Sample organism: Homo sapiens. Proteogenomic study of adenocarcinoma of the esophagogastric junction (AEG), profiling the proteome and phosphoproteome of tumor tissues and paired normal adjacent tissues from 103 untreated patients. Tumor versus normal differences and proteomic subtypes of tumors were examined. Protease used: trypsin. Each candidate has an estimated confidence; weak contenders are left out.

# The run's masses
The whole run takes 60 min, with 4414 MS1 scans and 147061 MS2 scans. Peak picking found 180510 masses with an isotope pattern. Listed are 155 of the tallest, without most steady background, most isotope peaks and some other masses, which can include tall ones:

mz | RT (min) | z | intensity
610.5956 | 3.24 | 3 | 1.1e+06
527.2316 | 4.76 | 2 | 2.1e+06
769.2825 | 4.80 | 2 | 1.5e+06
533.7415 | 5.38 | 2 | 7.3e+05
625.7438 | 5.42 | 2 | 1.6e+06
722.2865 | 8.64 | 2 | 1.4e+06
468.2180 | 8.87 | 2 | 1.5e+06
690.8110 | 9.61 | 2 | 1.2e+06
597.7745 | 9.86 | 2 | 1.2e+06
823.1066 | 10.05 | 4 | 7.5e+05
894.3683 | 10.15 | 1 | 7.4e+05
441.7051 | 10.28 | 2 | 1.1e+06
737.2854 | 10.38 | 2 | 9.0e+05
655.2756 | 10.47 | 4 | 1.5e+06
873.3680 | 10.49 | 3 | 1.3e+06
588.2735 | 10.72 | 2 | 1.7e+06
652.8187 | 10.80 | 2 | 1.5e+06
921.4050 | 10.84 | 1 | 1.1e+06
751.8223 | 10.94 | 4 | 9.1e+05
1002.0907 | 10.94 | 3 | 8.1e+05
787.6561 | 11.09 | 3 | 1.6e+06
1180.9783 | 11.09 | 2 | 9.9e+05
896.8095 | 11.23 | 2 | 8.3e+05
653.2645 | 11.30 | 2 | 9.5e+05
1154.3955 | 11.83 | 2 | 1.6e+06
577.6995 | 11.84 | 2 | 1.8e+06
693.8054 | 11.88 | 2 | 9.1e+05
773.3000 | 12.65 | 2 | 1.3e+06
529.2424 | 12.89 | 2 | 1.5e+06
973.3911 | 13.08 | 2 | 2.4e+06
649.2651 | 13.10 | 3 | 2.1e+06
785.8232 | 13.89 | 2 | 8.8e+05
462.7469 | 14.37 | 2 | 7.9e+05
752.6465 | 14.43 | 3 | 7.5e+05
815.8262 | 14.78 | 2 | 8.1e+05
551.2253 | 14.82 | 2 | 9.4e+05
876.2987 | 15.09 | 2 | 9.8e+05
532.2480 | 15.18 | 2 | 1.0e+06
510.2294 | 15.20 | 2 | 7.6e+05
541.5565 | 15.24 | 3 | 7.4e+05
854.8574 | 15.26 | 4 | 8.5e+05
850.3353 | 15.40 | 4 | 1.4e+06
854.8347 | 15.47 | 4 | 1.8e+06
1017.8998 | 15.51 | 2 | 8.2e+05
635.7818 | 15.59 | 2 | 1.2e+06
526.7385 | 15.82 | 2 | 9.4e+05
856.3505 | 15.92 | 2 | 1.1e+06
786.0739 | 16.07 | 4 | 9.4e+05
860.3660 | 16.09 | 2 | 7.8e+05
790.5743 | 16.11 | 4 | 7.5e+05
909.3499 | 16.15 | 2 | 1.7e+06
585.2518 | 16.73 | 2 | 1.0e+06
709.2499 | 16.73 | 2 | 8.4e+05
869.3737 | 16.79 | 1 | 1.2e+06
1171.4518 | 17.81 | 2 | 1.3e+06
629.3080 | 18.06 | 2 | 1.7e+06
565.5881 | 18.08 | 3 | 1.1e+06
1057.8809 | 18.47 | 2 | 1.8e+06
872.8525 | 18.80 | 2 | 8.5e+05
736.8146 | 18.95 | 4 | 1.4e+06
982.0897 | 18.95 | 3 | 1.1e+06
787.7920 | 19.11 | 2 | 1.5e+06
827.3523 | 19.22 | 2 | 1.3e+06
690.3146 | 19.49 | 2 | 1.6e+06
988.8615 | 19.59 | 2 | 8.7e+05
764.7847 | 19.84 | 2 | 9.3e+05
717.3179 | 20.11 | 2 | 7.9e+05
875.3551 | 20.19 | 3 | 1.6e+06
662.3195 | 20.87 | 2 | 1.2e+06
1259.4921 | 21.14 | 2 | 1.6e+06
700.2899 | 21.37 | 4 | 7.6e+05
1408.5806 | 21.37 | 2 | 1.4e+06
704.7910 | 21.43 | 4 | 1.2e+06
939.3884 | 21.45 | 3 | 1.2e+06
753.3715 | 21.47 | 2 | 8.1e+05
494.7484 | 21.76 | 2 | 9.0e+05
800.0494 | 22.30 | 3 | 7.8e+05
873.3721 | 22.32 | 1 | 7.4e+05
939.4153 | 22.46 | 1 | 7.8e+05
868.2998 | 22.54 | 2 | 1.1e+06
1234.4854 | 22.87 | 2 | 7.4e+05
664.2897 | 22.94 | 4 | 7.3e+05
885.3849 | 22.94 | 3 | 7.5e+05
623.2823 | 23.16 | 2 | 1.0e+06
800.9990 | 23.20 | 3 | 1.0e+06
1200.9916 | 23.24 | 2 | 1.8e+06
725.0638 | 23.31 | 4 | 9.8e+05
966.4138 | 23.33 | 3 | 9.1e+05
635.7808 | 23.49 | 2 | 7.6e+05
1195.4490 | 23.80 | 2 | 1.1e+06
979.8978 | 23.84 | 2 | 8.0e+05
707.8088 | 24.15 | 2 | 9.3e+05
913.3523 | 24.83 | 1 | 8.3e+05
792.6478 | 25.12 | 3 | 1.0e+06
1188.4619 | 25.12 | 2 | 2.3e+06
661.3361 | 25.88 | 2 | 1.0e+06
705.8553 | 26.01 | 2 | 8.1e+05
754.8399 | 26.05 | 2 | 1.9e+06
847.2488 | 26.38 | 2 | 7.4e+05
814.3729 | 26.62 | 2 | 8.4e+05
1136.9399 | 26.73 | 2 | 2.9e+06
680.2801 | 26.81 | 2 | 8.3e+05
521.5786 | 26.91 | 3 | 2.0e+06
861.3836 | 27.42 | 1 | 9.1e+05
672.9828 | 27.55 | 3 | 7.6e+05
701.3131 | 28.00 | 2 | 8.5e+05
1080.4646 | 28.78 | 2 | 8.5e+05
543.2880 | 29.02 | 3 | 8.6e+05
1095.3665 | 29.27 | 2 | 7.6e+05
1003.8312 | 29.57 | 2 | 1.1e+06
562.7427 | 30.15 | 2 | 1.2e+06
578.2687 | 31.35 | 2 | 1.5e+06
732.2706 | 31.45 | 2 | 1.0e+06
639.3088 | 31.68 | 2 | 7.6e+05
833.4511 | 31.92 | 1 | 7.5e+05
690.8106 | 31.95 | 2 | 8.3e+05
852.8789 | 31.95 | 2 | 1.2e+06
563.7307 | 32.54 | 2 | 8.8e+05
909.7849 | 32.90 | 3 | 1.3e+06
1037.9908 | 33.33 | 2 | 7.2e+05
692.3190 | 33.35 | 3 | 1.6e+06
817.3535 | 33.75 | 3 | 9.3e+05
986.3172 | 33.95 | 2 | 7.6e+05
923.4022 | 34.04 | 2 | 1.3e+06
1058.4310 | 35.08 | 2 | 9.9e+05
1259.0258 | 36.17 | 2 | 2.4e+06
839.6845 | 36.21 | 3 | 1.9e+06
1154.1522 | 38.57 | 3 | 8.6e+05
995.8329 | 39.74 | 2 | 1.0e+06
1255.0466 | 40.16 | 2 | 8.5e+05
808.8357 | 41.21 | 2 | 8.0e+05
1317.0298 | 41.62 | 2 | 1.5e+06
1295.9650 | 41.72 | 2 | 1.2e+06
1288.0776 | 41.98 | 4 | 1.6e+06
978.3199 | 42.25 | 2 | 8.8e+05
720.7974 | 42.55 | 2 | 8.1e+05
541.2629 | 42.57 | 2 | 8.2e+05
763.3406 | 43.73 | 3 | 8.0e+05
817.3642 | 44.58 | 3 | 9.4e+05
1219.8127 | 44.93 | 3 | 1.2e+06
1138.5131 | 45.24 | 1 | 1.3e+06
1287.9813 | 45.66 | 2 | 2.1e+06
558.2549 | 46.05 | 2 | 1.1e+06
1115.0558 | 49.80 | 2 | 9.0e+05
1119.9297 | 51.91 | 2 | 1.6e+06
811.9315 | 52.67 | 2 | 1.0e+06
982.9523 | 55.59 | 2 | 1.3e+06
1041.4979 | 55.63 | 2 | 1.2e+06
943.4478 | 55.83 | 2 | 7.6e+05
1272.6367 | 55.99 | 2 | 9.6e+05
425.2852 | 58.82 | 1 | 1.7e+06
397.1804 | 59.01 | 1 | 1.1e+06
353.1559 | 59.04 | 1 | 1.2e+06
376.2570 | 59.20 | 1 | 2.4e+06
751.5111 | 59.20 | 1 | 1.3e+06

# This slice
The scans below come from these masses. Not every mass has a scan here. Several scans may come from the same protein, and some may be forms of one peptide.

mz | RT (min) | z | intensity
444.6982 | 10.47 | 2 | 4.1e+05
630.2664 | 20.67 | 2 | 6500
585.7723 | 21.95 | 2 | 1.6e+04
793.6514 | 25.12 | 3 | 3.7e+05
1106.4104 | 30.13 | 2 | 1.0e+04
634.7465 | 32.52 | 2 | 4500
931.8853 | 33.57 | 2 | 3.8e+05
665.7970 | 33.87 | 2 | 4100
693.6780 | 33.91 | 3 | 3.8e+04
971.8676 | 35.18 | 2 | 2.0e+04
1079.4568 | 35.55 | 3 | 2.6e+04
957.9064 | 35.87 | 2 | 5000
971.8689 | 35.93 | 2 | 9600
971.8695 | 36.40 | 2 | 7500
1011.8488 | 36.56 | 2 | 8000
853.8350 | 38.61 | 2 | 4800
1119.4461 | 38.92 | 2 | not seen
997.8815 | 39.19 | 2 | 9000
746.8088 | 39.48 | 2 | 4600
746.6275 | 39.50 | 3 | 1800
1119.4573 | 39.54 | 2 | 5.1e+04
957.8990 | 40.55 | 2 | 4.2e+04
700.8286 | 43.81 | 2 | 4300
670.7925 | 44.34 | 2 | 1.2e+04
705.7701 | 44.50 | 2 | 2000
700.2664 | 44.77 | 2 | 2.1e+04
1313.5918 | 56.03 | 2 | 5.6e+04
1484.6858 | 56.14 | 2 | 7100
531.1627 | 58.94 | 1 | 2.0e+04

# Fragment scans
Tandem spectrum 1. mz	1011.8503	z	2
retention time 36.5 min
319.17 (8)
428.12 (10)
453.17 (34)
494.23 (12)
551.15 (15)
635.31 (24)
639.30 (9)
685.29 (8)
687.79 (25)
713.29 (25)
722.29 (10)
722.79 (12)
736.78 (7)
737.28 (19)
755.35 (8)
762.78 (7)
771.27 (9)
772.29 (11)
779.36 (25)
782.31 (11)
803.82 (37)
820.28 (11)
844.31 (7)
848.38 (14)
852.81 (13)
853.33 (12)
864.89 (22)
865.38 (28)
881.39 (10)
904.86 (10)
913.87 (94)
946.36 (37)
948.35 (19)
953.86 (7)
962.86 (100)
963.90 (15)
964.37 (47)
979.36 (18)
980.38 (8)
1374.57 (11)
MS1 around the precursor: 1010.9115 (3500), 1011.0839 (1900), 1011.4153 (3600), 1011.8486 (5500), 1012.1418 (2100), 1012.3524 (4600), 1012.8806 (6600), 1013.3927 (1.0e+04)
Match: GYYS[Phospho]PYS[Phospho]VS[Phospho]GSGSTAGSR (prob. 75%); GYYS[Phospho]PYS[Phospho]VSGS[Phospho]GSTAGSR (prob. 10%); GYYS[Phospho]PY[Phospho]SVS[Phospho]GSGSTAGSR (prob. 5%)
Too few site-determining ions to place the modification firmly.
Ions assigned, assuming the first: y3+ at 319.17, y7+ at 635.31, y9+ at 779.36, y10+ at 946.36, y15++ at 820.28, b4+ at 551.15, y10-H3PO4+ at 848.38, y14-H3PO4+ at 1374.57, y14-H3PO4++ at 687.79, y16-H3PO4++ at 852.81, b4-H3PO4+ at 453.17, b6-H3PO4+ at 713.29, b8-H3PO4+ at 979.36, precursor-H3PO4++ at 962.86, int(YS[Phospho]P) at 428.12

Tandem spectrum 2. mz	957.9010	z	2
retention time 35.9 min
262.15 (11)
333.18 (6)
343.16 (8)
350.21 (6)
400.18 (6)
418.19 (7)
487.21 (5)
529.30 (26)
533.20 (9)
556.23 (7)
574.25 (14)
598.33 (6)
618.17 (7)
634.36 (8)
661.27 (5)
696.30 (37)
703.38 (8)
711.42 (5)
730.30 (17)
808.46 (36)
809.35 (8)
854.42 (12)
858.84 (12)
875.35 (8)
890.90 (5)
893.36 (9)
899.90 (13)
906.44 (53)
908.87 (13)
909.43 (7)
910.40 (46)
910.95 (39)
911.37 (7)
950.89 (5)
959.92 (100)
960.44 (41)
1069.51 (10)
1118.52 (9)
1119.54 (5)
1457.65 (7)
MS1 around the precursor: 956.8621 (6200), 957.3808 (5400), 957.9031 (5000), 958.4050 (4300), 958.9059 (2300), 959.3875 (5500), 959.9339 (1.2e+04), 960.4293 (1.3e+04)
Match: SSSVGSS[Phospho]SSYPIS[Phospho]PAVSR (prob. 45%); SSSVGSSS[Phospho]SYPIS[Phospho]PAVSR (prob. 20%); SSSVGS[Phospho]SSSYPIS[Phospho]PAVSR (prob. 15%); SSSVGSSSS[Phospho]YPIS[Phospho]PAVSR (prob. 10%)
Too few site-determining ions to place the modification firmly.
Ions assigned, assuming the first: y2+ at 262.15, y5+ at 529.30, y6+ at 696.30, y8+ at 906.44, y9+ at 1069.51, b5+ at 418.19, y6-H3PO4+ at 598.33, y8-H3PO4+ at 808.46, b4-H2O+ at 343.16, b5-H2O+ at 400.18, b7-H3PO4+ at 574.25, b8-H3PO4+ at 661.27, b10-H3PO4+ at 911.37

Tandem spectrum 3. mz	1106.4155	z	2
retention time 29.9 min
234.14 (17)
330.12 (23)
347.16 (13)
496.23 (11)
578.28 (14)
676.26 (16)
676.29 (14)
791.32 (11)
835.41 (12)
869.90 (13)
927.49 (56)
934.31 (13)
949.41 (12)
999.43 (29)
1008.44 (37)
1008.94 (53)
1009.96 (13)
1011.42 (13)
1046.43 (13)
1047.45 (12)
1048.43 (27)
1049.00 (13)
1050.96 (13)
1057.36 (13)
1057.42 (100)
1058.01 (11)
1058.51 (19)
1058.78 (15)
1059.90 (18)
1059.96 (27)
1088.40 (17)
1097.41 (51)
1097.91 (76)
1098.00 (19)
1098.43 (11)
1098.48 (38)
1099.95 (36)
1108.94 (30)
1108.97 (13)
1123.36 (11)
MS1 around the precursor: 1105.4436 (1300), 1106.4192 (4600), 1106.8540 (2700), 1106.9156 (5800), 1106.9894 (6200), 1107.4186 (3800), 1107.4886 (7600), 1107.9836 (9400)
Match: ES[Phospho]LLSGEGKGS[Phospho]TDDEAEDGR (prob. 20%); ES[Phospho]LLSGEGKGST[Phospho]DDEAEDGR (prob. 15%); ES[Phospho]LLS[Phospho]GEGKGSTDDEAEDGR (prob. 5%); ESLLS[Phospho]GEGKGS[Phospho]TDDEAEDGR (prob. 5%)
Too few site-determining ions to place the modification firmly.
Ions assigned, assuming the first: y6+ at 676.29, y7+ at 791.32, y18-H2O++ at 949.41, precursor-H3PO4++ at 1057.42, precursor-H2O++ at 1097.41, precursor-NH3++ at 1097.91

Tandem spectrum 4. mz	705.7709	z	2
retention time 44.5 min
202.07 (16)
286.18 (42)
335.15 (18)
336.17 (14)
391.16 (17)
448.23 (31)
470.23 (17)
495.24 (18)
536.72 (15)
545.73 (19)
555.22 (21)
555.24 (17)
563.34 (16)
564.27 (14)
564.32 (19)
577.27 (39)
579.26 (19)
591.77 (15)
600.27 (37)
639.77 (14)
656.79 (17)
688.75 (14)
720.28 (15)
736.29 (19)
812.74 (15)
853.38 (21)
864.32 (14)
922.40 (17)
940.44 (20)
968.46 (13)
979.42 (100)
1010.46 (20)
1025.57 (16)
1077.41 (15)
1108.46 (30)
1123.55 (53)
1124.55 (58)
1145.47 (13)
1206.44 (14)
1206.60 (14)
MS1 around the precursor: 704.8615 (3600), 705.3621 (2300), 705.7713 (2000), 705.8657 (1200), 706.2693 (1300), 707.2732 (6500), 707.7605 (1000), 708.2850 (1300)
Match: GFEGS[Phospho]FEELC[Carbamidomethyl]R (prob. 99%)
Ions assigned: y2+ at 335.15, y3+ at 448.23, y4+ at 577.27, y6+ at 853.38, y8+ at 1077.41, y9+ at 1206.44, b4+ at 391.16, y7-H3PO4+ at 922.40, y8-H3PO4+ at 979.42, y9-H3PO4+ at 1108.46, b7-H3PO4+ at 736.29, precursor-H3PO4++ at 656.79

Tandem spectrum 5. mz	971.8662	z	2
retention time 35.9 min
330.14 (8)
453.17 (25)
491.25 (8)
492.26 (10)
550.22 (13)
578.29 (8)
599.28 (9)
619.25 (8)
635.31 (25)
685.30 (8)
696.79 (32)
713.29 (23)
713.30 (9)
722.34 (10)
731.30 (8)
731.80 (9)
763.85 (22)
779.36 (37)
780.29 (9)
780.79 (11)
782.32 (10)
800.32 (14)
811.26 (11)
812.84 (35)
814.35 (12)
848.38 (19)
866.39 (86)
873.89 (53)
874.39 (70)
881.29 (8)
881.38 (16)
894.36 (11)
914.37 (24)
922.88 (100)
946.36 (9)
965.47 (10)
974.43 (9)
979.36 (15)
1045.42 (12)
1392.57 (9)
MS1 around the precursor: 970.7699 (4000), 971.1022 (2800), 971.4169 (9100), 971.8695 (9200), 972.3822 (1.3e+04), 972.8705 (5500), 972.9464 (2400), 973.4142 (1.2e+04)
Match: GYYS[Phospho]PYSVS[Phospho]GSGSTAGSR (prob. 55%); GYYS[Phospho]PYS[Phospho]VSGSGSTAGSR (prob. 45%)
Too few site-determining ions to place the modification firmly.
Ions assigned, assuming the first: y5+ at 491.25, y6+ at 578.29, y7+ at 635.31, y8+ at 722.34, y9+ at 779.36, y10+ at 946.36, y11+ at 1045.42, y14+ at 1392.57, y14++ at 696.79, y15++ at 780.29, b6+ at 811.26, y10-H3PO4+ at 848.38, y13-H3PO4++ at 599.28, y15-H3PO4++ at 731.30, y16-H3PO4++ at 812.84, y17-H3PO4++ at 894.36, b4-H3PO4+ at 453.17, b5-H3PO4+ at 550.22, b6-H3PO4+ at 713.29, b7-H3PO4+ at 800.32, b8-H2O+ at 979.36, precursor-H3PO4++ at 922.88, y15++ iso1 at 780.79

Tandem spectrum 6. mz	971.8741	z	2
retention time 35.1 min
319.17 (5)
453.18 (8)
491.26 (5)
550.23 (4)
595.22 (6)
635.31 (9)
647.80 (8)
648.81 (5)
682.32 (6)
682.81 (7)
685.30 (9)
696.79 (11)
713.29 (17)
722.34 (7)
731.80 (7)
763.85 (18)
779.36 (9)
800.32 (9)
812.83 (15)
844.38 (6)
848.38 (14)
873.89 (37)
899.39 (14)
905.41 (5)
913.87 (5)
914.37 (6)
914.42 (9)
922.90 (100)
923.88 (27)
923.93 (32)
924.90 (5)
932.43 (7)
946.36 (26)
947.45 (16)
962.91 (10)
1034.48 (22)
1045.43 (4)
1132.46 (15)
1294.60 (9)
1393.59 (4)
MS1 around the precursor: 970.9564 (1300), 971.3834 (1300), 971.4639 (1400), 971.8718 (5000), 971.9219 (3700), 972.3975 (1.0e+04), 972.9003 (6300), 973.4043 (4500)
Match: GYYS[Phospho]PYSVS[Phospho]GSGSTAGSR (prob. 98%)
Ions assigned: y3+ at 319.17, y5+ at 491.26, y7+ at 635.31, y8+ at 722.34, y9+ at 779.36, y10+ at 946.36, y11+ at 1045.43, y12+ at 1132.46, y14++ at 696.79, y10-H3PO4+ at 848.38, y11-H3PO4+ at 947.45, y12-H3PO4+ at 1034.48, y14-H3PO4+ at 1294.60, y14-H3PO4++ at 647.80, y16-H3PO4++ at 812.83, b4-H3PO4+ at 453.18, b5-H3PO4+ at 550.23, b6-H3PO4+ at 713.29, b7-H3PO4+ at 800.32, b8-H3PO4+ at 899.39

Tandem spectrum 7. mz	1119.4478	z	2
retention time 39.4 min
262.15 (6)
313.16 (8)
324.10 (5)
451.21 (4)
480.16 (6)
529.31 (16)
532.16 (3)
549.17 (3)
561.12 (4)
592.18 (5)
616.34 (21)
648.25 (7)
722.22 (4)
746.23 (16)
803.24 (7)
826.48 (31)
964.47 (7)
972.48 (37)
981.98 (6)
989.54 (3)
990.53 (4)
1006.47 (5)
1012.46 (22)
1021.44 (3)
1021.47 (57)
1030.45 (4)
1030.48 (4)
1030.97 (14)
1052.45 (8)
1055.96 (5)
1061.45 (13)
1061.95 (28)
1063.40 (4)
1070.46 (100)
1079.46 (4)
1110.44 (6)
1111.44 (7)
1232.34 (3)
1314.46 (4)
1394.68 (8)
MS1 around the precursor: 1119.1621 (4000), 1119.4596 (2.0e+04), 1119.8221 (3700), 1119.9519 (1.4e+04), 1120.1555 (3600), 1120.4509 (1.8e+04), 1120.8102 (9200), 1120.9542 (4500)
Match: S[Phospho]RSS[Phospho]S[Phospho]VGSSSSYPISPAVSR (prob. 55%); SRS[Phospho]S[Phospho]S[Phospho]VGSSSSYPISPAVSR (prob. 30%); S[Phospho]RS[Phospho]SS[Phospho]VGSSSSYPISPAVSR (prob. 10%)
Too few site-determining ions to place the modification firmly.
Ions assigned, assuming the first: y2+ at 262.15, y5+ at 529.31, y6+ at 616.34, y8+ at 826.48, y9+ at 989.54, y14+ at 1394.68, b2+ at 324.10, b3-H3PO4+ at 313.16, b4-H3PO4+ at 480.16, b4-NH3+ at 561.12, b6-H3PO4+ at 746.23, b7-H3PO4+ at 803.24, b11-NH3+ at 1232.34, b12-H3PO4+ at 1314.46, precursor-H3PO4++ at 1070.46, precursor-H2O++ at 1110.44

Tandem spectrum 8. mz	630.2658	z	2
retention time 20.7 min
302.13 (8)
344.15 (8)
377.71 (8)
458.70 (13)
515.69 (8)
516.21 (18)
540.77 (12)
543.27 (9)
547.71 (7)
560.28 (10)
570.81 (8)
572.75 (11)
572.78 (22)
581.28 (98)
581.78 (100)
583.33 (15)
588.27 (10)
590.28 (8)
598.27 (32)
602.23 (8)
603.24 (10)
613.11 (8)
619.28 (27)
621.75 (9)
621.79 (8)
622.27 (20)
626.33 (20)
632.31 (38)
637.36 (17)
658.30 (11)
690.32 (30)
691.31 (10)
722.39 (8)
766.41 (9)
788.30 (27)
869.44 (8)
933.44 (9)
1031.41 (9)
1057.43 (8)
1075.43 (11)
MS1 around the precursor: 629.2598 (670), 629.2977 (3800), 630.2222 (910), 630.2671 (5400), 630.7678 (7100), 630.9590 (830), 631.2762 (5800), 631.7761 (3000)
Match: DLDKADS[Phospho]M[Oxidation]IR (prob. 99%)
Ions assigned: y4+ at 602.23, y6+ at 788.30, y7++ at 458.70, y8+ at 1031.41, y8++ at 516.21, y9++ at 572.75, b3+ at 344.15, b5+ at 543.27, b6+ at 658.30, y5-H3PO4+ at 619.28, y6-H3PO4+ at 690.32, y8-H3PO4+ at 933.44, precursor-H3PO4++ at 581.28, precursor-CH4SO++ at 598.27, precursor-NH3++ at 621.75, precursor-H3PO4++ iso1 at 581.78

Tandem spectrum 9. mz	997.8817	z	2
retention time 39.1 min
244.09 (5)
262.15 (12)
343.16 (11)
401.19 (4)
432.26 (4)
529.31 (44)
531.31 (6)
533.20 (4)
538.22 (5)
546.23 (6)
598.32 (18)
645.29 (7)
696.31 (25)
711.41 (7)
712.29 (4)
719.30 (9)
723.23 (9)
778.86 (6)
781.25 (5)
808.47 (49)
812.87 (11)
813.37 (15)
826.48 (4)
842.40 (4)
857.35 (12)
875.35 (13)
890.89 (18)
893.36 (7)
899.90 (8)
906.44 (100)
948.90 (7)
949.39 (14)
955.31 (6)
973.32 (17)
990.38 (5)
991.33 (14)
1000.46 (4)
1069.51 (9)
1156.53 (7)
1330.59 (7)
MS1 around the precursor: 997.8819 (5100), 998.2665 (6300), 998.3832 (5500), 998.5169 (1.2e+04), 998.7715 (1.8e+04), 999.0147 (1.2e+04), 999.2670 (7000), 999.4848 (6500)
Match: S[Phospho]SSVGS[Phospho]SSSYPIS[Phospho]PAVSR (prob. 30%); SSS[Phospho]VGS[Phospho]SSSYPIS[Phospho]PAVSR (prob. 30%); SS[Phospho]SVGS[Phospho]SSSYPIS[Phospho]PAVSR (prob. 20%)
Too few site-determining ions to place the modification firmly.
Ions assigned, assuming the first: y2+ at 262.15, y4+ at 432.26, y5+ at 529.31, y6+ at 696.31, y8+ at 906.44, y9+ at 1069.51, y10+ at 1156.53, y12+ at 1330.59, y6-H3PO4+ at 598.32, y7-H3PO4+ at 711.41, y8-H3PO4+ at 808.47, b3-H3PO4+ at 244.09, b4-H3PO4+ at 343.16, b10-H3PO4+ at 991.33, precursor-H3PO4++ at 948.90, int(PIS[Phospho]PA) at 546.23, int(PIS[Phospho]PAV) at 645.29, precursor-H3PO4++ iso1 at 949.39

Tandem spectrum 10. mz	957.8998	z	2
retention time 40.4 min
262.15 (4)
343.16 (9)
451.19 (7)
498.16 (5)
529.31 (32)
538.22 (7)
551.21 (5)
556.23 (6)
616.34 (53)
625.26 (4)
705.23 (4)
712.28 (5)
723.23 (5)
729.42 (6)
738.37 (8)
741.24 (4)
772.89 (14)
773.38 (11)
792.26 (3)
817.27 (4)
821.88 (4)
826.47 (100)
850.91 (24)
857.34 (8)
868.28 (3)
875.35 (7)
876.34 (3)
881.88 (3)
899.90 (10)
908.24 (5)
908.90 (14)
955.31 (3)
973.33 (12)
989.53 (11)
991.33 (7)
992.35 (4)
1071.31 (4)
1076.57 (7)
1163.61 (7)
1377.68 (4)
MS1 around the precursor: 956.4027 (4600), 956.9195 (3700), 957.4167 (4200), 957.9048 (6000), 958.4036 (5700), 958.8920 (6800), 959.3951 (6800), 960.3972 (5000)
Match: SSS[Phospho]VGSS[Phospho]SSYPISPAVSR (prob. 40%); SSS[Phospho]VGS[Phospho]SSSYPISPAVSR (prob. 25%); SS[Phospho]SVGSS[Phospho]SSYPISPAVSR (prob. 10%); S[Phospho]SSVGSS[Phospho]SSYPISPAVSR (prob. 5%)
Too few site-determining ions to place the modification firmly.
Ions assigned, assuming the first: y2+ at 262.15, y5+ at 529.31, y6+ at 616.34, y7+ at 729.42, y8+ at 826.47, y9+ at 989.53, y10+ at 1076.57, y11+ at 1163.61, b5+ at 498.16, y15-H3PO4++ at 738.37, y16-H3PO4++ at 821.88, b4-H3PO4+ at 343.16, b8-H3PO4+ at 741.24, b9-H2O+ at 908.24, b10-H3PO4+ at 991.33, b10-H2O+ at 1071.31, precursor-H3PO4++ at 908.90

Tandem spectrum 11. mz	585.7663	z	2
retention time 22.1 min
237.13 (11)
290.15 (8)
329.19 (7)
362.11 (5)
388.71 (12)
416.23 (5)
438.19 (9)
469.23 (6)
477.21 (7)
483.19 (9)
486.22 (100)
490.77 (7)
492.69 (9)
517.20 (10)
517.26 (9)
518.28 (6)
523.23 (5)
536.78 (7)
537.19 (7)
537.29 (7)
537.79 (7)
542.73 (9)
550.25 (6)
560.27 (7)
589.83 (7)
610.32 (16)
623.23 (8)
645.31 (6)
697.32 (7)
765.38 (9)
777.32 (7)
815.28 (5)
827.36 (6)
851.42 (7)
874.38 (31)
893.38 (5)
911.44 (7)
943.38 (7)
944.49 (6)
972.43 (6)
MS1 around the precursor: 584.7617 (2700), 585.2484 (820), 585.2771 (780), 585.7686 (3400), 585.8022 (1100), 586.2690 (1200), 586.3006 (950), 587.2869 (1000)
Match: AGAPPS[Phospho]PPSPGR (prob. 99%)
Ions assigned: y3+ at 329.19, y4+ at 416.23, y6+ at 610.32, y7+ at 777.32, y8+ at 874.38, y9++ at 486.22, y11++ at 550.25, y8-H3PO4++ at 388.71, y9-H2O++ at 477.21, y10-H3PO4+ at 944.49, b7-H3PO4+ at 560.27, precursor-H3PO4++ at 536.78, int(PPS[Phospho]) at 362.11, precursor-H3PO4++ iso1 at 537.29, precursor-H3PO4++ iso2 at 537.79

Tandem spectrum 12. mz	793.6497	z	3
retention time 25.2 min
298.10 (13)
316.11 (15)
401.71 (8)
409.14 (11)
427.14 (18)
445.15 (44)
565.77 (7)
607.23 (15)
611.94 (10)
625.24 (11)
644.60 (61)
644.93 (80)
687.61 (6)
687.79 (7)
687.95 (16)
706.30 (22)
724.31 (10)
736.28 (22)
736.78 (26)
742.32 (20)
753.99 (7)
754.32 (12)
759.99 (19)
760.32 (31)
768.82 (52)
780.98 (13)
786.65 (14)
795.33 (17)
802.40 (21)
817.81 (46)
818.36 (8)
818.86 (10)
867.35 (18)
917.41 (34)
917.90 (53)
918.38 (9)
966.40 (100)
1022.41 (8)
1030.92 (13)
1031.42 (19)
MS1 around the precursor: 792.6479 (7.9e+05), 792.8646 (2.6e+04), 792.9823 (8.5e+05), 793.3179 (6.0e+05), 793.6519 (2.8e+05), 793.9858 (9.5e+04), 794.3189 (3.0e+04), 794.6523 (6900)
Match: none found

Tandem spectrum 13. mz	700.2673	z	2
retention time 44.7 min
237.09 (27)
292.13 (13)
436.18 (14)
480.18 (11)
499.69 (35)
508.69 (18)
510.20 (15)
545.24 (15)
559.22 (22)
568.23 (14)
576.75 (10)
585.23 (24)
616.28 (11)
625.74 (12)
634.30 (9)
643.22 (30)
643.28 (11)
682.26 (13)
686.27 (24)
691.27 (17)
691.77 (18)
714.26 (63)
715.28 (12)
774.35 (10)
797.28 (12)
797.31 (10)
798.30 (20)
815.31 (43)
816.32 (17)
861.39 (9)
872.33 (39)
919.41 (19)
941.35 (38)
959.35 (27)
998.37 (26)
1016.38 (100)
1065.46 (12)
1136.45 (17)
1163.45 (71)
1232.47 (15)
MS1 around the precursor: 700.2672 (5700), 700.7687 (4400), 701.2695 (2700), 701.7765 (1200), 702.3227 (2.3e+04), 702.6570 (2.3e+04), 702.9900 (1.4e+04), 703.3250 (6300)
Match: RGS[Phospho]FDATGSGFSM (prob. 99%)
Ions assigned: y2+ at 237.09, y6+ at 585.23, y7+ at 686.27, b5+ at 643.22, b6+ at 714.26, b7+ at 815.31, b8+ at 872.33, b9+ at 959.35, b9++ at 480.18, b10+ at 1016.38, b10++ at 508.69, b11+ at 1163.45, b12++ at 625.74, y5-H2O+ at 510.20, b5-H3PO4+ at 545.24, b6-H3PO4+ at 616.28, b8-H3PO4+ at 774.35, b9-H3PO4+ at 861.39, b9-H2O+ at 941.35, b10-H2O+ at 998.37, b10-H2O++ at 499.69, b11-H3PO4+ at 1065.46, b12-H2O+ at 1232.47, b12-H3PO4++ at 576.75, precursor-H2O++ at 691.27, int(SGF) at 292.13, precursor-H2O++ iso1 at 691.77

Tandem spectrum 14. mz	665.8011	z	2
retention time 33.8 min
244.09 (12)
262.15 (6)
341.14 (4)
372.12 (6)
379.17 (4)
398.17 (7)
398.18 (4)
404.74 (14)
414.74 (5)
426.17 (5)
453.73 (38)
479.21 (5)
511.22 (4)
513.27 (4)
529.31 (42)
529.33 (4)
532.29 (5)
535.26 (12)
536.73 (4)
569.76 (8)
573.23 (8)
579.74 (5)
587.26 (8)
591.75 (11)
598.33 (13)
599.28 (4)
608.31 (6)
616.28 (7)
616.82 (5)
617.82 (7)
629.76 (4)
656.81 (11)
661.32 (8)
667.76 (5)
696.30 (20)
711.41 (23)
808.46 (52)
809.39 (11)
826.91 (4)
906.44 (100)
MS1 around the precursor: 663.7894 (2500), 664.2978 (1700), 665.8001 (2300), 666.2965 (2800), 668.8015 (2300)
Match: SSSYPIS[Phospho]PAVSR (prob. 99%)
Ions assigned: y2+ at 262.15, y5+ at 529.31, y6+ at 696.30, y7+ at 809.39, y8+ at 906.44, y8++ at 453.73, y9++ at 535.26, y6-H3PO4+ at 598.33, y7-H3PO4+ at 711.41, y8-H3PO4+ at 808.46, y8-H3PO4++ at 404.74, y10-H2O++ at 569.76, b3-H2O+ at 244.09, precursor-H3PO4++ at 616.82, precursor-H2O++ at 656.81

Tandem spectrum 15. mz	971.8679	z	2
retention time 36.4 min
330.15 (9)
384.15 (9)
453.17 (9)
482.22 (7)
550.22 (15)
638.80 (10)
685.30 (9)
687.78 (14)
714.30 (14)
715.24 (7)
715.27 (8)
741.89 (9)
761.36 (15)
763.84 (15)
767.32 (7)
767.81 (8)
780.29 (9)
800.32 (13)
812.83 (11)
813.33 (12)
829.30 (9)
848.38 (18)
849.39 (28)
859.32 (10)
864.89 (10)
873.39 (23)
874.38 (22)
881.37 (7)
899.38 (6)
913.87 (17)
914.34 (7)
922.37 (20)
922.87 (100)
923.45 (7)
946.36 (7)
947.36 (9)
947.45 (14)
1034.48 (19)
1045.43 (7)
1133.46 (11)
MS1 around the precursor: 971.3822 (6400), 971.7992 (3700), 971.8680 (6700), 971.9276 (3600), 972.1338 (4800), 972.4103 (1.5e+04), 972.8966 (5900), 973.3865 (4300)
Match: GYYS[Phospho]PYSVSGSGSTAGS[Phospho]R (prob. 45%); GYYS[Phospho]PYSVSGSGS[Phospho]TAGSR (prob. 25%); GYYS[Phospho]PYSVSGSGST[Phospho]AGSR (prob. 15%); GYYSPYS[Phospho]VSGSGSTAGS[Phospho]R (prob. 5%)
Too few site-determining ions to place the modification firmly.
Ions assigned, assuming the first: y7+ at 715.27, y9+ at 859.32, y10+ at 946.36, y11+ at 1045.43, y15++ at 780.29, b3+ at 384.15, y9-H3PO4+ at 761.36, y10-H3PO4+ at 848.38, y11-H3PO4+ at 947.45, y12-H3PO4+ at 1034.48, y14-H2O++ at 687.78, y16-H3PO4++ at 812.83, b4-H3PO4+ at 453.17, b5-H3PO4+ at 550.22, b7-H3PO4+ at 800.32, b8-H3PO4+ at 899.38, precursor-H3PO4++ at 922.87, y16-H3PO4++ iso1 at 813.33

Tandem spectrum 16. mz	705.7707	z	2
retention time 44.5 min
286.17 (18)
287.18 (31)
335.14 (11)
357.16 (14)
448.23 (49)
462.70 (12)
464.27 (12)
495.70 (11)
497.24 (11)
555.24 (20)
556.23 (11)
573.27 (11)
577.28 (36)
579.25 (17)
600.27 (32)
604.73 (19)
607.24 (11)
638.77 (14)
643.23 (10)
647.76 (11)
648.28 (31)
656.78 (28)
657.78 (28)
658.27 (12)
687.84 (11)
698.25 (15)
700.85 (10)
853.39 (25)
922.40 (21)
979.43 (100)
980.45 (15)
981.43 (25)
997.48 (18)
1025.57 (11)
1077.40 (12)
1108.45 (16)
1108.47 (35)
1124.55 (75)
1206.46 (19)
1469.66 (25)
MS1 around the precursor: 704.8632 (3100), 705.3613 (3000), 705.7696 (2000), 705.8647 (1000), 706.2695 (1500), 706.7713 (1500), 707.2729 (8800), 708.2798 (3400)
The same precursor as scan 4 and at about the same time. The peaks in common include scan 4's y2+, y3+, y4+, y6+, y8+ and y9+.
Match: GFEGS[Phospho]FEELC[Carbamidomethyl]R (prob. 99%)
Ions assigned: y2+ at 335.14, y3+ at 448.23, y4+ at 577.28, y6+ at 853.39, y8+ at 1077.40, y9+ at 1206.46, y7-H3PO4+ at 922.40, y8-H3PO4+ at 979.43, y9-H3PO4+ at 1108.47, b6-H3PO4+ at 607.24, precursor-H3PO4++ at 656.78

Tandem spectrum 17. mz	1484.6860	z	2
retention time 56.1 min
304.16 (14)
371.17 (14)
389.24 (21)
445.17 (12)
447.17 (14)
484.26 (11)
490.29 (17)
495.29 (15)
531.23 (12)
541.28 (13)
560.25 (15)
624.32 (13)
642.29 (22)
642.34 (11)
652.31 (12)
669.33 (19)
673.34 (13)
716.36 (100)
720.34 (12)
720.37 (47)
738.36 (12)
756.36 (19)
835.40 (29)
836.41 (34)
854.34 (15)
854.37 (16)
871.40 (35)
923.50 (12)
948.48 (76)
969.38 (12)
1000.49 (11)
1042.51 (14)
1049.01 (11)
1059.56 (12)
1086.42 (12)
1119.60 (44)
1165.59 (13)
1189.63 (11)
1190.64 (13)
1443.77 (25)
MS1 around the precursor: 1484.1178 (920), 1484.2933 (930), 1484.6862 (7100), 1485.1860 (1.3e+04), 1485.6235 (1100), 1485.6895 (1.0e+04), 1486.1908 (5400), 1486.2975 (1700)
Match: T[Phospho]QLASWSDPTEETGPVAGILDTETLEK (prob. 45%); TQLAS[Phospho]WSDPTEETGPVAGILDTETLEK (prob. 25%); TQLASWS[Phospho]DPTEETGPVAGILDTETLEK (prob. 15%)
Too few site-determining ions to place the modification firmly.
Ions assigned, assuming the first: y3+ at 389.24, y4+ at 490.29, y6+ at 720.37, y7+ at 835.40, y8+ at 948.48, y11+ at 1189.63, y19++ at 1000.49, b7+ at 854.34, b8+ at 969.38, y20-H2O++ at 1049.01, b6-H3PO4+ at 669.33, b7-H3PO4+ at 756.36, b8-H3PO4+ at 871.40, int(DTET) at 447.17

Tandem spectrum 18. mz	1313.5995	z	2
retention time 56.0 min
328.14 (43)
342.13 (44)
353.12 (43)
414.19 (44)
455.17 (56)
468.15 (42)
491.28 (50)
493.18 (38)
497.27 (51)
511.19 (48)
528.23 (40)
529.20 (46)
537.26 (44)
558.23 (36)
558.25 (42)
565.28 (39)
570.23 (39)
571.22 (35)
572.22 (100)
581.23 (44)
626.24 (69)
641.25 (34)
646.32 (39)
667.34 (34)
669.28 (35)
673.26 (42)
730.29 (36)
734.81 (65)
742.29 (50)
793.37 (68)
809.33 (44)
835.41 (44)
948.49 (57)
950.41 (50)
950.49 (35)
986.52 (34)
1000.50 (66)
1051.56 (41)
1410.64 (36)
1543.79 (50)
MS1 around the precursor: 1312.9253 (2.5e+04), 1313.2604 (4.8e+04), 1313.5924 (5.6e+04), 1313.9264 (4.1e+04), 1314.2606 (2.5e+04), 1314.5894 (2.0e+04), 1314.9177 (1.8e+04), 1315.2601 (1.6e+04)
Match: ASWS[Phospho]DPTEETGPVAGILDTETLEK (prob. 30%); AS[Phospho]WSDPTEETGPVAGILDTETLEK (prob. 20%)
Too few site-determining ions to place the modification firmly.
Ions assigned, assuming the first: y7+ at 835.41, y8+ at 948.49, y15+ at 1543.79, y19++ at 1000.50, b5-H3PO4+ at 529.20, b14-H3PO4+ at 1410.64

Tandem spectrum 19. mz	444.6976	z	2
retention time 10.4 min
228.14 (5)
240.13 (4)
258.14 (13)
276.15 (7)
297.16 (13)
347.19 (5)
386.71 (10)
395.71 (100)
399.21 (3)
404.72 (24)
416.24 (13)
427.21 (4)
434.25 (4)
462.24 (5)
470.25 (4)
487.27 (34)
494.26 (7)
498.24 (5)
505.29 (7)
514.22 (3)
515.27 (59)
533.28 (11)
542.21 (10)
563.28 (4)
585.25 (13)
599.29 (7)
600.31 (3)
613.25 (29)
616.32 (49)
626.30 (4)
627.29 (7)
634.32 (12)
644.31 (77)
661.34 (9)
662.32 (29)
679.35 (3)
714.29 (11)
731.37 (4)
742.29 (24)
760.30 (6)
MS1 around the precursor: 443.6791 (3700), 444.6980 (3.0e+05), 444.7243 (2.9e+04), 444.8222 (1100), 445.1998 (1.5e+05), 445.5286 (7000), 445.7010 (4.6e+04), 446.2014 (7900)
Match: RAS[Phospho]FAEK (prob. 99%)
Ions assigned: y2+ at 276.15, y3+ at 347.19, y4+ at 494.26, b2+ at 228.14, b4+ at 542.21, b5+ at 613.25, b6+ at 742.29, y2-H2O+ at 258.14, y5-H3PO4+ at 563.28, b3-H3PO4+ at 297.16, b5-H3PO4+ at 515.27, b6-H3PO4+ at 644.31, a4+ at 514.22, a5+ at 585.25, a6+ at 714.29, precursor-H3PO4++ at 395.71

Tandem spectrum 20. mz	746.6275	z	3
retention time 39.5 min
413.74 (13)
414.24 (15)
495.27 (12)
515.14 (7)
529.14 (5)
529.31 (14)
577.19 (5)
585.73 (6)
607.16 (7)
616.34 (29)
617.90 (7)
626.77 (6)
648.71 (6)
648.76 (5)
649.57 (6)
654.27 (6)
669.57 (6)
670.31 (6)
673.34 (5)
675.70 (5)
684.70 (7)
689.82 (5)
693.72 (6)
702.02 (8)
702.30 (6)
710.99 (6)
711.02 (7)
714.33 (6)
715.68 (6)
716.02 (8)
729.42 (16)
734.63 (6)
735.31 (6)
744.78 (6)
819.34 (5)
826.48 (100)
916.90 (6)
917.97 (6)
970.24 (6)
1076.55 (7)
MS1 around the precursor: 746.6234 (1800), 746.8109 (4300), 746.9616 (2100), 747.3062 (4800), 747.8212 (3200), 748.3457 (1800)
Match: SRS[Phospho]S[Phospho]S[Phospho]VGSSSSYPISPAVSR (prob. 10%); S[Phospho]RSS[Phospho]S[Phospho]VGSSSSYPISPAVSR (prob. 10%); S[Phospho]RS[Phospho]SS[Phospho]VGSSSSYPISPAVSR (prob. 10%); S[Phospho]RS[Phospho]S[Phospho]SVGSSSSYPISPAVSR (prob. 10%)
Too few site-determining ions to place the modification firmly.
Ions assigned, assuming the first: y5+ at 529.31, y6+ at 616.34, y7+ at 729.42, y8+ at 826.48, y8++ at 413.74, y9++ at 495.27, y10+ at 1076.55, y4-H2O+ at 414.24, b8-H2O+ at 970.24, b9-H2O++ at 529.14

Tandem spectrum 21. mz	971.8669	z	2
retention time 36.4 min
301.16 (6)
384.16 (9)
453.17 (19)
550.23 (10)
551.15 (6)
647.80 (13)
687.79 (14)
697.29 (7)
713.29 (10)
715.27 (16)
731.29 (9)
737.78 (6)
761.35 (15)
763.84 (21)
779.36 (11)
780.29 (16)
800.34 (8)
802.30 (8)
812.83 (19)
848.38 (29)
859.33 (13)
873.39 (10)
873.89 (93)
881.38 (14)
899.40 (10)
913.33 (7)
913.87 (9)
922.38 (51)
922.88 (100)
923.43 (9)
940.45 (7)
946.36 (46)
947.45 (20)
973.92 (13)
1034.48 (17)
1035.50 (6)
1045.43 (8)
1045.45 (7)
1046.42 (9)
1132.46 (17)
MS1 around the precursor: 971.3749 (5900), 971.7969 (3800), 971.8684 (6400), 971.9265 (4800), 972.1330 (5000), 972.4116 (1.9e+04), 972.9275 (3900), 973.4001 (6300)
Same precursor as scan 6. A modification may sit on another residue here, which would move the fragments between the two sites. Recurring here: that scan's y10+, y11+ and y12+.
Match: GYYS[Phospho]PYSVSGSGSTAGS[Phospho]R (prob. 80%); GYYS[Phospho]PYSVSGSGS[Phospho]TAGSR (prob. 10%); GYYS[Phospho]PYSVSGSGST[Phospho]AGSR (prob. 5%)
Too few site-determining ions to place the modification firmly.
Ions assigned, assuming the first: y7+ at 715.27, y9+ at 859.33, y10+ at 946.36, y11+ at 1045.43, y12+ at 1132.46, y15++ at 780.29, b3+ at 384.16, b4+ at 551.15, y3-H3PO4+ at 301.16, y9-H3PO4+ at 761.35, y10-H3PO4+ at 848.38, y11-H3PO4+ at 947.45, y12-H3PO4+ at 1034.48, y14-H3PO4++ at 647.80, y14-H2O++ at 687.79, y16-H3PO4++ at 812.83, b4-H3PO4+ at 453.17, b5-H3PO4+ at 550.23, b6-H3PO4+ at 713.29, b8-H3PO4+ at 899.40, precursor-H3PO4++ at 922.88, y11+ iso1 at 1046.42

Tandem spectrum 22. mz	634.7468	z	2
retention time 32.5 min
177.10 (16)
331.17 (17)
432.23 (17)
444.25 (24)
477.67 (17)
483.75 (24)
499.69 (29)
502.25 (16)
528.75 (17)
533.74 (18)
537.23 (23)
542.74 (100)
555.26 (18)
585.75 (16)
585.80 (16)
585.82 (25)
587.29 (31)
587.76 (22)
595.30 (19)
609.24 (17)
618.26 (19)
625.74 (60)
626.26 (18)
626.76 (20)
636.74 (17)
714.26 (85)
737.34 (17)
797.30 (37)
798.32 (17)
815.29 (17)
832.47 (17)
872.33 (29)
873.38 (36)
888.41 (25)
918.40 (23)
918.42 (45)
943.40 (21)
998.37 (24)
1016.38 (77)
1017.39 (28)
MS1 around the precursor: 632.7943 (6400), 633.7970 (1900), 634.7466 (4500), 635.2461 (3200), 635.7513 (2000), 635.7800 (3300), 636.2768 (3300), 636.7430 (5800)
Match: RGS[Phospho]FDATGSGFS (prob. 40%)
Ions assigned: b6+ at 714.26, b7+ at 815.29, b8+ at 872.33, b10+ at 1016.38, y6-H2O+ at 537.23, b7-H2O+ at 797.30, b10-H3PO4+ at 918.40, b10-H2O+ at 998.37, b10-H2O++ at 499.69, precursor-H3PO4++ at 585.75, precursor-H2O++ at 625.74

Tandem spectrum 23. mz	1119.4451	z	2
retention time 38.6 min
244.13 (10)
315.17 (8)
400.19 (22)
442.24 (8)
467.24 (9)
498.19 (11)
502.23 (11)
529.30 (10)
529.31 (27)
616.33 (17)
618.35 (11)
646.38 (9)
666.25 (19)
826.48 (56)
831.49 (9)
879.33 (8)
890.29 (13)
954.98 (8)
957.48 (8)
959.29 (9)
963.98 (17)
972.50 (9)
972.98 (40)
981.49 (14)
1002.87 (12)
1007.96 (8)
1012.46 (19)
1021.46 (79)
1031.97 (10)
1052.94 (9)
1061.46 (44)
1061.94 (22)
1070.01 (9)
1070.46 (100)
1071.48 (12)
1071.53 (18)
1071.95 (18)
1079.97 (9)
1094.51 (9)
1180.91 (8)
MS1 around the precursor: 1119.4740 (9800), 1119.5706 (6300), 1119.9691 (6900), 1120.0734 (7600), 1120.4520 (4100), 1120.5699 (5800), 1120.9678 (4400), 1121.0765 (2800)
Match: S[Phospho]RSSS[Phospho]VGS[Phospho]SSSYPISPAVSR (prob. 25%); S[Phospho]RS[Phospho]SSVGS[Phospho]SSSYPISPAVSR (prob. 15%); S[Phospho]RSS[Phospho]SVGS[Phospho]SSSYPISPAVSR (prob. 10%); S[Phospho]RSSS[Phospho]VGSS[Phospho]SSYPISPAVSR (prob. 5%)
Too few site-determining ions to place the modification firmly.
Ions assigned, assuming the first: y5+ at 529.31, y6+ at 616.33, y8+ at 826.48, y9-NH3+ at 972.50, b4-H3PO4+ at 400.19, b6-H3PO4+ at 666.25, b8-H3PO4+ at 890.29, precursor-H3PO4++ at 1070.46

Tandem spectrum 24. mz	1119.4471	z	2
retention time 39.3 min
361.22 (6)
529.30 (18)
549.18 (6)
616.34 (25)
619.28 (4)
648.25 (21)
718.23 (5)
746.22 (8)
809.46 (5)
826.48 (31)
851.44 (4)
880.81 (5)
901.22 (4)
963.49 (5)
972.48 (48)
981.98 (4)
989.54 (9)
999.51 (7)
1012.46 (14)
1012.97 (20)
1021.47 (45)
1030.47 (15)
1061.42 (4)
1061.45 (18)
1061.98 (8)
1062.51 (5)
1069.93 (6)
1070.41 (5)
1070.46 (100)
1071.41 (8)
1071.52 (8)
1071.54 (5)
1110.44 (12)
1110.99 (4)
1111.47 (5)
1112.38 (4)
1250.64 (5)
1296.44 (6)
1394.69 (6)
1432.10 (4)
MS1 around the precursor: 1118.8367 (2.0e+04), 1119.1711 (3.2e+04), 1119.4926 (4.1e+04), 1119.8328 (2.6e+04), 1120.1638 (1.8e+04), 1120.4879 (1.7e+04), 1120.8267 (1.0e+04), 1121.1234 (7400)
Match: S[Phospho]RS[Phospho]S[Phospho]SVGSSSSYPISPAVSR (prob. 25%); S[Phospho]RSS[Phospho]S[Phospho]VGSSSSYPISPAVSR (prob. 20%); S[Phospho]RS[Phospho]SS[Phospho]VGSSSSYPISPAVSR (prob. 20%); SRS[Phospho]S[Phospho]S[Phospho]VGSSSSYPISPAVSR (prob. 20%)
Too few site-determining ions to place the modification firmly.
Ions assigned, assuming the first: y3+ at 361.22, y5+ at 529.30, y6+ at 616.34, y8+ at 826.48, y9+ at 989.54, y12+ at 1250.64, y14+ at 1394.69, b7+ at 901.22, y8-NH3+ at 809.46, b6-H3PO4+ at 746.22, precursor-H3PO4++ at 1070.46, precursor-H2O++ at 1110.44

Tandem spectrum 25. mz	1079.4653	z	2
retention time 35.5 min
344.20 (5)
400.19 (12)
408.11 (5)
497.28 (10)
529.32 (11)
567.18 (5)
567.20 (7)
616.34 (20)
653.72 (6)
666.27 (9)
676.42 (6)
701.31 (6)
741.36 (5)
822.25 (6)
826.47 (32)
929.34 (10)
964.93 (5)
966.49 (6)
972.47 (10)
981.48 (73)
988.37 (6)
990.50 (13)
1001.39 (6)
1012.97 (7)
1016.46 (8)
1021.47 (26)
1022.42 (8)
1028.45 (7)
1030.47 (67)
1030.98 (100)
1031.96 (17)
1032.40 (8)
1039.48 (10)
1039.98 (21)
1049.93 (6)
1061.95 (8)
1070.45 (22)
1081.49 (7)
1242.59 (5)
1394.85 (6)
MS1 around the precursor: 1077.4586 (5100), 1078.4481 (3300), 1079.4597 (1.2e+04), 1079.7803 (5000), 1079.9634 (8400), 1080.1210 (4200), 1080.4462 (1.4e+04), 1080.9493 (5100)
Match: SRSS[Phospho]S[Phospho]VGSSSSYPISPAVSR (prob. 15%); S[Phospho]RSSS[Phospho]VGSSSSYPISPAVSR (prob. 15%); SRS[Phospho]SS[Phospho]VGSSSSYPISPAVSR (prob. 10%)
Too few site-determining ions to place the modification firmly.
Ions assigned, assuming the first: y5+ at 529.32, y6+ at 616.34, y8+ at 826.47, y3-NH3+ at 344.20, b4-H3PO4+ at 400.19, b5-H3PO4+ at 567.20, b6-H3PO4+ at 666.27, precursor-H3PO4++ at 1030.47, precursor-H2O++ at 1070.45, precursor-H3PO4++ iso1 at 1030.98

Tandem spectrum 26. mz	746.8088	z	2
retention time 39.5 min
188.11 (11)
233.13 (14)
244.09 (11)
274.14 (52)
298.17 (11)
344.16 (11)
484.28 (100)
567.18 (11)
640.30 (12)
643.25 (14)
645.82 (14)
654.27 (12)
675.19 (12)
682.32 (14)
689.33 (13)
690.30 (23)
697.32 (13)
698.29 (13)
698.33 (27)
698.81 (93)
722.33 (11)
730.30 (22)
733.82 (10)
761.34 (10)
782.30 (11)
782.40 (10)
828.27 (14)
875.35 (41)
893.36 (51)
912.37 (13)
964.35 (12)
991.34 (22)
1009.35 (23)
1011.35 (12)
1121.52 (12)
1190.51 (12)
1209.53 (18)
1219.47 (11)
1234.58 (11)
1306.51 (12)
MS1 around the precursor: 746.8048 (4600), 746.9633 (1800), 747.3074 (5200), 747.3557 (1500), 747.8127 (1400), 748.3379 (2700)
Match: SSS[Phospho]VGSSSSYPISPA (prob. 30%); SSSVGS[Phospho]SSSYPISPA (prob. 20%); SS[Phospho]SVGSSSSYPISPA (prob. 10%); S[Phospho]SSVGSSSSYPISPA (prob. 10%)
Too few site-determining ions to place the modification firmly.
Ions assigned, assuming the first: y3+ at 274.14, y5+ at 484.28, b10+ at 1009.35, b12+ at 1219.47, b13+ at 1306.51, b3-H3PO4+ at 244.09, b6-H2O+ at 567.18, b9-H2O+ at 828.27, b10-H2O+ at 991.34, b12-H3PO4+ at 1121.52, int(PIS) at 298.17

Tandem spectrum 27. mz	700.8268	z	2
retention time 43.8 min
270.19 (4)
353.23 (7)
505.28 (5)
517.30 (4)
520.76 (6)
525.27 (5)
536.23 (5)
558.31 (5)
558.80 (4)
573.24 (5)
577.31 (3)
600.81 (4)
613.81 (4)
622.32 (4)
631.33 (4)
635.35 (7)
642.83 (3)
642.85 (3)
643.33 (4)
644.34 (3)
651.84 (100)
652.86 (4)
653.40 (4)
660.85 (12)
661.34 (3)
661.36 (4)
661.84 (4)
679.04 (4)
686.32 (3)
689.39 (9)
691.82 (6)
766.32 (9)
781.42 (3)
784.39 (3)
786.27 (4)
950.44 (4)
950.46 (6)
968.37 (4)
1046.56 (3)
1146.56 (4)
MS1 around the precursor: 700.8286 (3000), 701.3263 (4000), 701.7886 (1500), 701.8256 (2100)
Match: RLT[Phospho]AEDLFEAR (prob. 99%)
Ions assigned: y5+ at 635.35, y8+ at 950.46, b2+ at 270.19, b6+ at 766.32, y10-H3PO4+ at 1146.56, b3-H3PO4+ at 353.23, b7-H3PO4+ at 781.42, precursor-H3PO4++ at 651.84, precursor-H2O++ at 691.82

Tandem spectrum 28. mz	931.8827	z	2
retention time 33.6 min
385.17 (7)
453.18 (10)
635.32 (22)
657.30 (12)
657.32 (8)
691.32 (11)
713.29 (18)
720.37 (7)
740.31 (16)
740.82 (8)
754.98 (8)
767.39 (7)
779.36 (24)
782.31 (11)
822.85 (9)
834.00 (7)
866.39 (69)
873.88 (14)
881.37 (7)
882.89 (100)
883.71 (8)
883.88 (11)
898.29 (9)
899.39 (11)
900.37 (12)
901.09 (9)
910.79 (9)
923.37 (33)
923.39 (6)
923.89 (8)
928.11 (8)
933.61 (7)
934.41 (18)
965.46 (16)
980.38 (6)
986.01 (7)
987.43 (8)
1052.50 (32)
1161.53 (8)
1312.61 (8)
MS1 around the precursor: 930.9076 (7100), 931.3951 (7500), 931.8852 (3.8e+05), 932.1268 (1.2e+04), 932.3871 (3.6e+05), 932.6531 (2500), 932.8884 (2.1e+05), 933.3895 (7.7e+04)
Compared with scan 6, the neutral mass is about 79.98 Da lighter. Recurring here: scan 6's y9+. Shifted by that mass: scan 6's y10+ to 866.39, y11+ to 965.46, y12+ to 1052.50.
Match: GYYS[Phospho]PYSVSGSGSTAGSR (prob. 90%)
Ions assigned: y9+ at 779.36, y10+ at 866.39, y11+ at 965.46, y12+ at 1052.50, y14+ at 1312.61, y15++ at 740.31, b7+ at 898.29, y15-H3PO4++ at 691.32, b4-H3PO4+ at 453.18, b6-H3PO4+ at 713.29, b8-H3PO4+ at 899.39, precursor-H3PO4++ at 882.89, precursor-NH3++ at 923.37

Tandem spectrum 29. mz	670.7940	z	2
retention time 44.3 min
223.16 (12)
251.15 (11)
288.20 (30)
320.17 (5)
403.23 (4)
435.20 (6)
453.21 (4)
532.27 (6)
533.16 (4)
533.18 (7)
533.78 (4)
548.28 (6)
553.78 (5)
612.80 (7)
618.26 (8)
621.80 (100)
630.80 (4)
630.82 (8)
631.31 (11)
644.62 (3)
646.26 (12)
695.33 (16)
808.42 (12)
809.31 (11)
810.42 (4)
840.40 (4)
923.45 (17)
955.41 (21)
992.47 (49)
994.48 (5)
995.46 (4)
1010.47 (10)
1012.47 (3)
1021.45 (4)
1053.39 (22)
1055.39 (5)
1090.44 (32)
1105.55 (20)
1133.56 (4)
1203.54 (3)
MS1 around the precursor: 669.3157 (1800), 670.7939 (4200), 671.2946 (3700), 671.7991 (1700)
Match: HIS[Phospho]DLYEDLR (prob. 99%)
Ions assigned: y2+ at 288.20, y3+ at 403.23, y4+ at 532.27, y5+ at 695.33, y6+ at 808.42, y7+ at 923.45, y8+ at 1090.44, y9+ at 1203.54, b2+ at 251.15, b4+ at 533.18, b5+ at 646.26, b6+ at 809.31, b8+ at 1053.39, y8-H3PO4+ at 992.47, y9-H3PO4+ at 1105.55, b3-H3PO4+ at 320.17, b4-H3PO4+ at 435.20, b5-H3PO4+ at 548.28, b7-H3PO4+ at 840.40, b8-H3PO4+ at 955.41, a2+ at 223.16, a5+ at 618.26, precursor-H3PO4++ at 621.80

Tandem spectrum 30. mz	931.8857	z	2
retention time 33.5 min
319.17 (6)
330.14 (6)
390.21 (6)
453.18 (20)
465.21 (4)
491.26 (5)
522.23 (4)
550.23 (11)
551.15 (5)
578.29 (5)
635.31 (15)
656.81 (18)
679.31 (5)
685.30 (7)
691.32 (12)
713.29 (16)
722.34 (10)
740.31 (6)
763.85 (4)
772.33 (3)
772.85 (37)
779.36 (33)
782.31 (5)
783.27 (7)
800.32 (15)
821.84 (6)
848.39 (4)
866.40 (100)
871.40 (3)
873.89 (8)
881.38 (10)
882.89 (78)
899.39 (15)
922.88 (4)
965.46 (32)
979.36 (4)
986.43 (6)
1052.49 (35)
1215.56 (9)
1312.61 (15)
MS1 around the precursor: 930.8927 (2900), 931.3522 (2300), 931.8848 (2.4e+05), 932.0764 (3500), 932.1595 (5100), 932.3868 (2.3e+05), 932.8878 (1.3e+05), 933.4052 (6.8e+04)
The same precursor as scan 28 and at about the same time. The peaks in common include scan 28's y9+, y10+, y11+, y12+, y14+ and y15++.
Match: GYYS[Phospho]PYSVSGSGSTAGSR (prob. 99%)
Ions assigned: y3+ at 319.17, y4+ at 390.21, y5+ at 491.26, y6+ at 578.29, y7+ at 635.31, y8+ at 722.34, y9+ at 779.36, y10+ at 866.40, y11+ at 965.46, y12+ at 1052.49, y13+ at 1215.56, y14+ at 1312.61, y14++ at 656.81, y15++ at 740.31, y16++ at 821.84, b4+ at 551.15, y10-H2O+ at 848.39, y15-H3PO4++ at 691.32, y16-H3PO4++ at 772.85, b4-H3PO4+ at 453.18, b5-H3PO4+ at 550.23, b6-H3PO4+ at 713.29, b7-H3PO4+ at 800.32, b8-H3PO4+ at 899.39, b8-H2O+ at 979.36, b9-H3PO4+ at 986.43, precursor-H3PO4++ at 882.89, precursor-H2O++ at 922.88

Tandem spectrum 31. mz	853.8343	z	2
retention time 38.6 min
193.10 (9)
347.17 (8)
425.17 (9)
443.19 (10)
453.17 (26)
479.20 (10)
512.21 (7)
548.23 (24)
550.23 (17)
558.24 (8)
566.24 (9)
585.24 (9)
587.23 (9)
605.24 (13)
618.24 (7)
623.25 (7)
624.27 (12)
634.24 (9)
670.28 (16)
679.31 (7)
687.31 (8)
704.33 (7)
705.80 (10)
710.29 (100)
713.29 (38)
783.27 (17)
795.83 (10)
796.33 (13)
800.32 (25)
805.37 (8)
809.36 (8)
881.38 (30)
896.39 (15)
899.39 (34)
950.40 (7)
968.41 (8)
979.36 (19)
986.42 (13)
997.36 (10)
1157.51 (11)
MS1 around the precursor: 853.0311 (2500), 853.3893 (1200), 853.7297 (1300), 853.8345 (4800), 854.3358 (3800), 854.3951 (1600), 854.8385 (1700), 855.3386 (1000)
Against scan 28, the neutral mass is about 156.10 Da lighter. Moved by the same mass: that scan's y9+ to 623.25 (y8+ here), y10+ to 710.29 (y9+ here), y11+ to 809.36 (y10+ here), y12+ to 896.39 (y11+ here).
Match: GYYS[Phospho]PYSVSGSGSTAGS (prob. 95%)
Ions assigned: y6+ at 479.20, y7+ at 566.24, y8+ at 623.25, y9+ at 710.29, y10+ at 809.36, y11+ at 896.39, b8+ at 997.36, y7-H2O+ at 548.23, y8-H2O+ at 605.24, b4-H3PO4+ at 453.17, b5-H3PO4+ at 550.23, b6-H3PO4+ at 713.29, b7-H3PO4+ at 800.32, b8-H3PO4+ at 899.39, b8-H2O+ at 979.36, b9-H3PO4+ at 986.42, a2+ at 193.10

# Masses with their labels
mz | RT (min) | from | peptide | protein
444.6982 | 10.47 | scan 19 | RAS[Phospho]FAEK | PLEC
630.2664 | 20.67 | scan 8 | DLDKADS[Phospho]M[Oxidation]IR | PLEC
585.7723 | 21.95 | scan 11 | AGAPPS[Phospho]PPSPGR | CACNA1H
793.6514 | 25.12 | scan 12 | unknown | -
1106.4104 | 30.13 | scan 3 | ES[Phospho]LLSGEGKGS[Phospho]TDDEAEDGR (only a guess) | CACNA1H, if the peptide is right
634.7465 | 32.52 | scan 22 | RGS[Phospho]FDATGSGFS (only a guess) | PLEC, if the peptide is right
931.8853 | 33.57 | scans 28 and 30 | GYYS[Phospho]PYSVSGSGSTAGSR | PLEC
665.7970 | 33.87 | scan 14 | SSSYPIS[Phospho]PAVSR | PLEC
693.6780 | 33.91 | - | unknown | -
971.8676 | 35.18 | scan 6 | GYYS[Phospho]PYSVS[Phospho]GSGSTAGSR | PLEC
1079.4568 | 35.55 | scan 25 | SRSS[Phospho]S[Phospho]VGSSSSYPISPAVSR (only a guess) | PLEC, if the peptide is right
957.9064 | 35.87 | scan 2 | SSSVGSS[Phospho]SSYPIS[Phospho]PAVSR (site uncertain) | PLEC
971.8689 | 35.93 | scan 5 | GYYS[Phospho]PYSVS[Phospho]GSGSTAGSR (site uncertain) | PLEC
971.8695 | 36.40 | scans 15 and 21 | GYYS[Phospho]PYSVSGSGSTAGS[Phospho]R (site uncertain) | PLEC
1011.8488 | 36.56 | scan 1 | GYYS[Phospho]PYS[Phospho]VS[Phospho]GSGSTAGSR (site uncertain) | PLEC
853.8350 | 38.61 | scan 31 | GYYS[Phospho]PYSVSGSGSTAGS | PLEC
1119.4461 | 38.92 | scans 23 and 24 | S[Phospho]RSSS[Phospho]VGS[Phospho]SSSYPISPAVSR (only a guess) | PLEC, if the peptide is right
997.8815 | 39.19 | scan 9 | S[Phospho]SSVGS[Phospho]SSSYPIS[Phospho]PAVSR (only a guess) | PLEC, if the peptide is right
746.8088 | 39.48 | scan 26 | SSS[Phospho]VGSSSSYPISPA (only a guess) | PLEC, if the peptide is right
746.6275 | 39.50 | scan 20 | SRS[Phospho]S[Phospho]S[Phospho]VGSSSSYPISPAVSR (only a guess) | PLEC, if the peptide is right
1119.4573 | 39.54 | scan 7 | S[Phospho]RSS[Phospho]S[Phospho]VGSSSSYPISPAVSR (site uncertain) | PLEC
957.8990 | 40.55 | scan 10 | SSS[Phospho]VGSS[Phospho]SSYPISPAVSR (only a guess) | PLEC, if the peptide is right
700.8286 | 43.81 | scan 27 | RLT[Phospho]AEDLFEAR | PLEC
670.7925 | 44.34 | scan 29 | HIS[Phospho]DLYEDLR | PLEC
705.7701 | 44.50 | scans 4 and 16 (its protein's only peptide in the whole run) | GFEGS[Phospho]FEELC[Carbamidomethyl]R | ACSL1 (rests on one peptide)
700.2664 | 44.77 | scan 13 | RGS[Phospho]FDATGSGFSM | PLEC
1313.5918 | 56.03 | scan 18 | ASWS[Phospho]DPTEETGPVAGILDTETLEK (only a guess) | PLEC, if the peptide is right
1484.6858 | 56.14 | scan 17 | T[Phospho]QLASWSDPTEETGPVAGILDTETLEK (site uncertain) | PLEC
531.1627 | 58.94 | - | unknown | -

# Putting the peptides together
- Scans 1, 2, 5, 6, 7, 8, 13, 14, 15, 17, 19, 21, 24, 27, 28, 29, 30 and 31: 11 peptides of Plectin (PLEC, Q15149). These scans cover residues 199-208, 578-587, 1719-1725, 3783-3793, 4382-4428, 4610-4627 and 4640-4652 of its 4684 residues. Scans 9, 10, 18, 20, 22, 23, 25 and 26 may belong here too.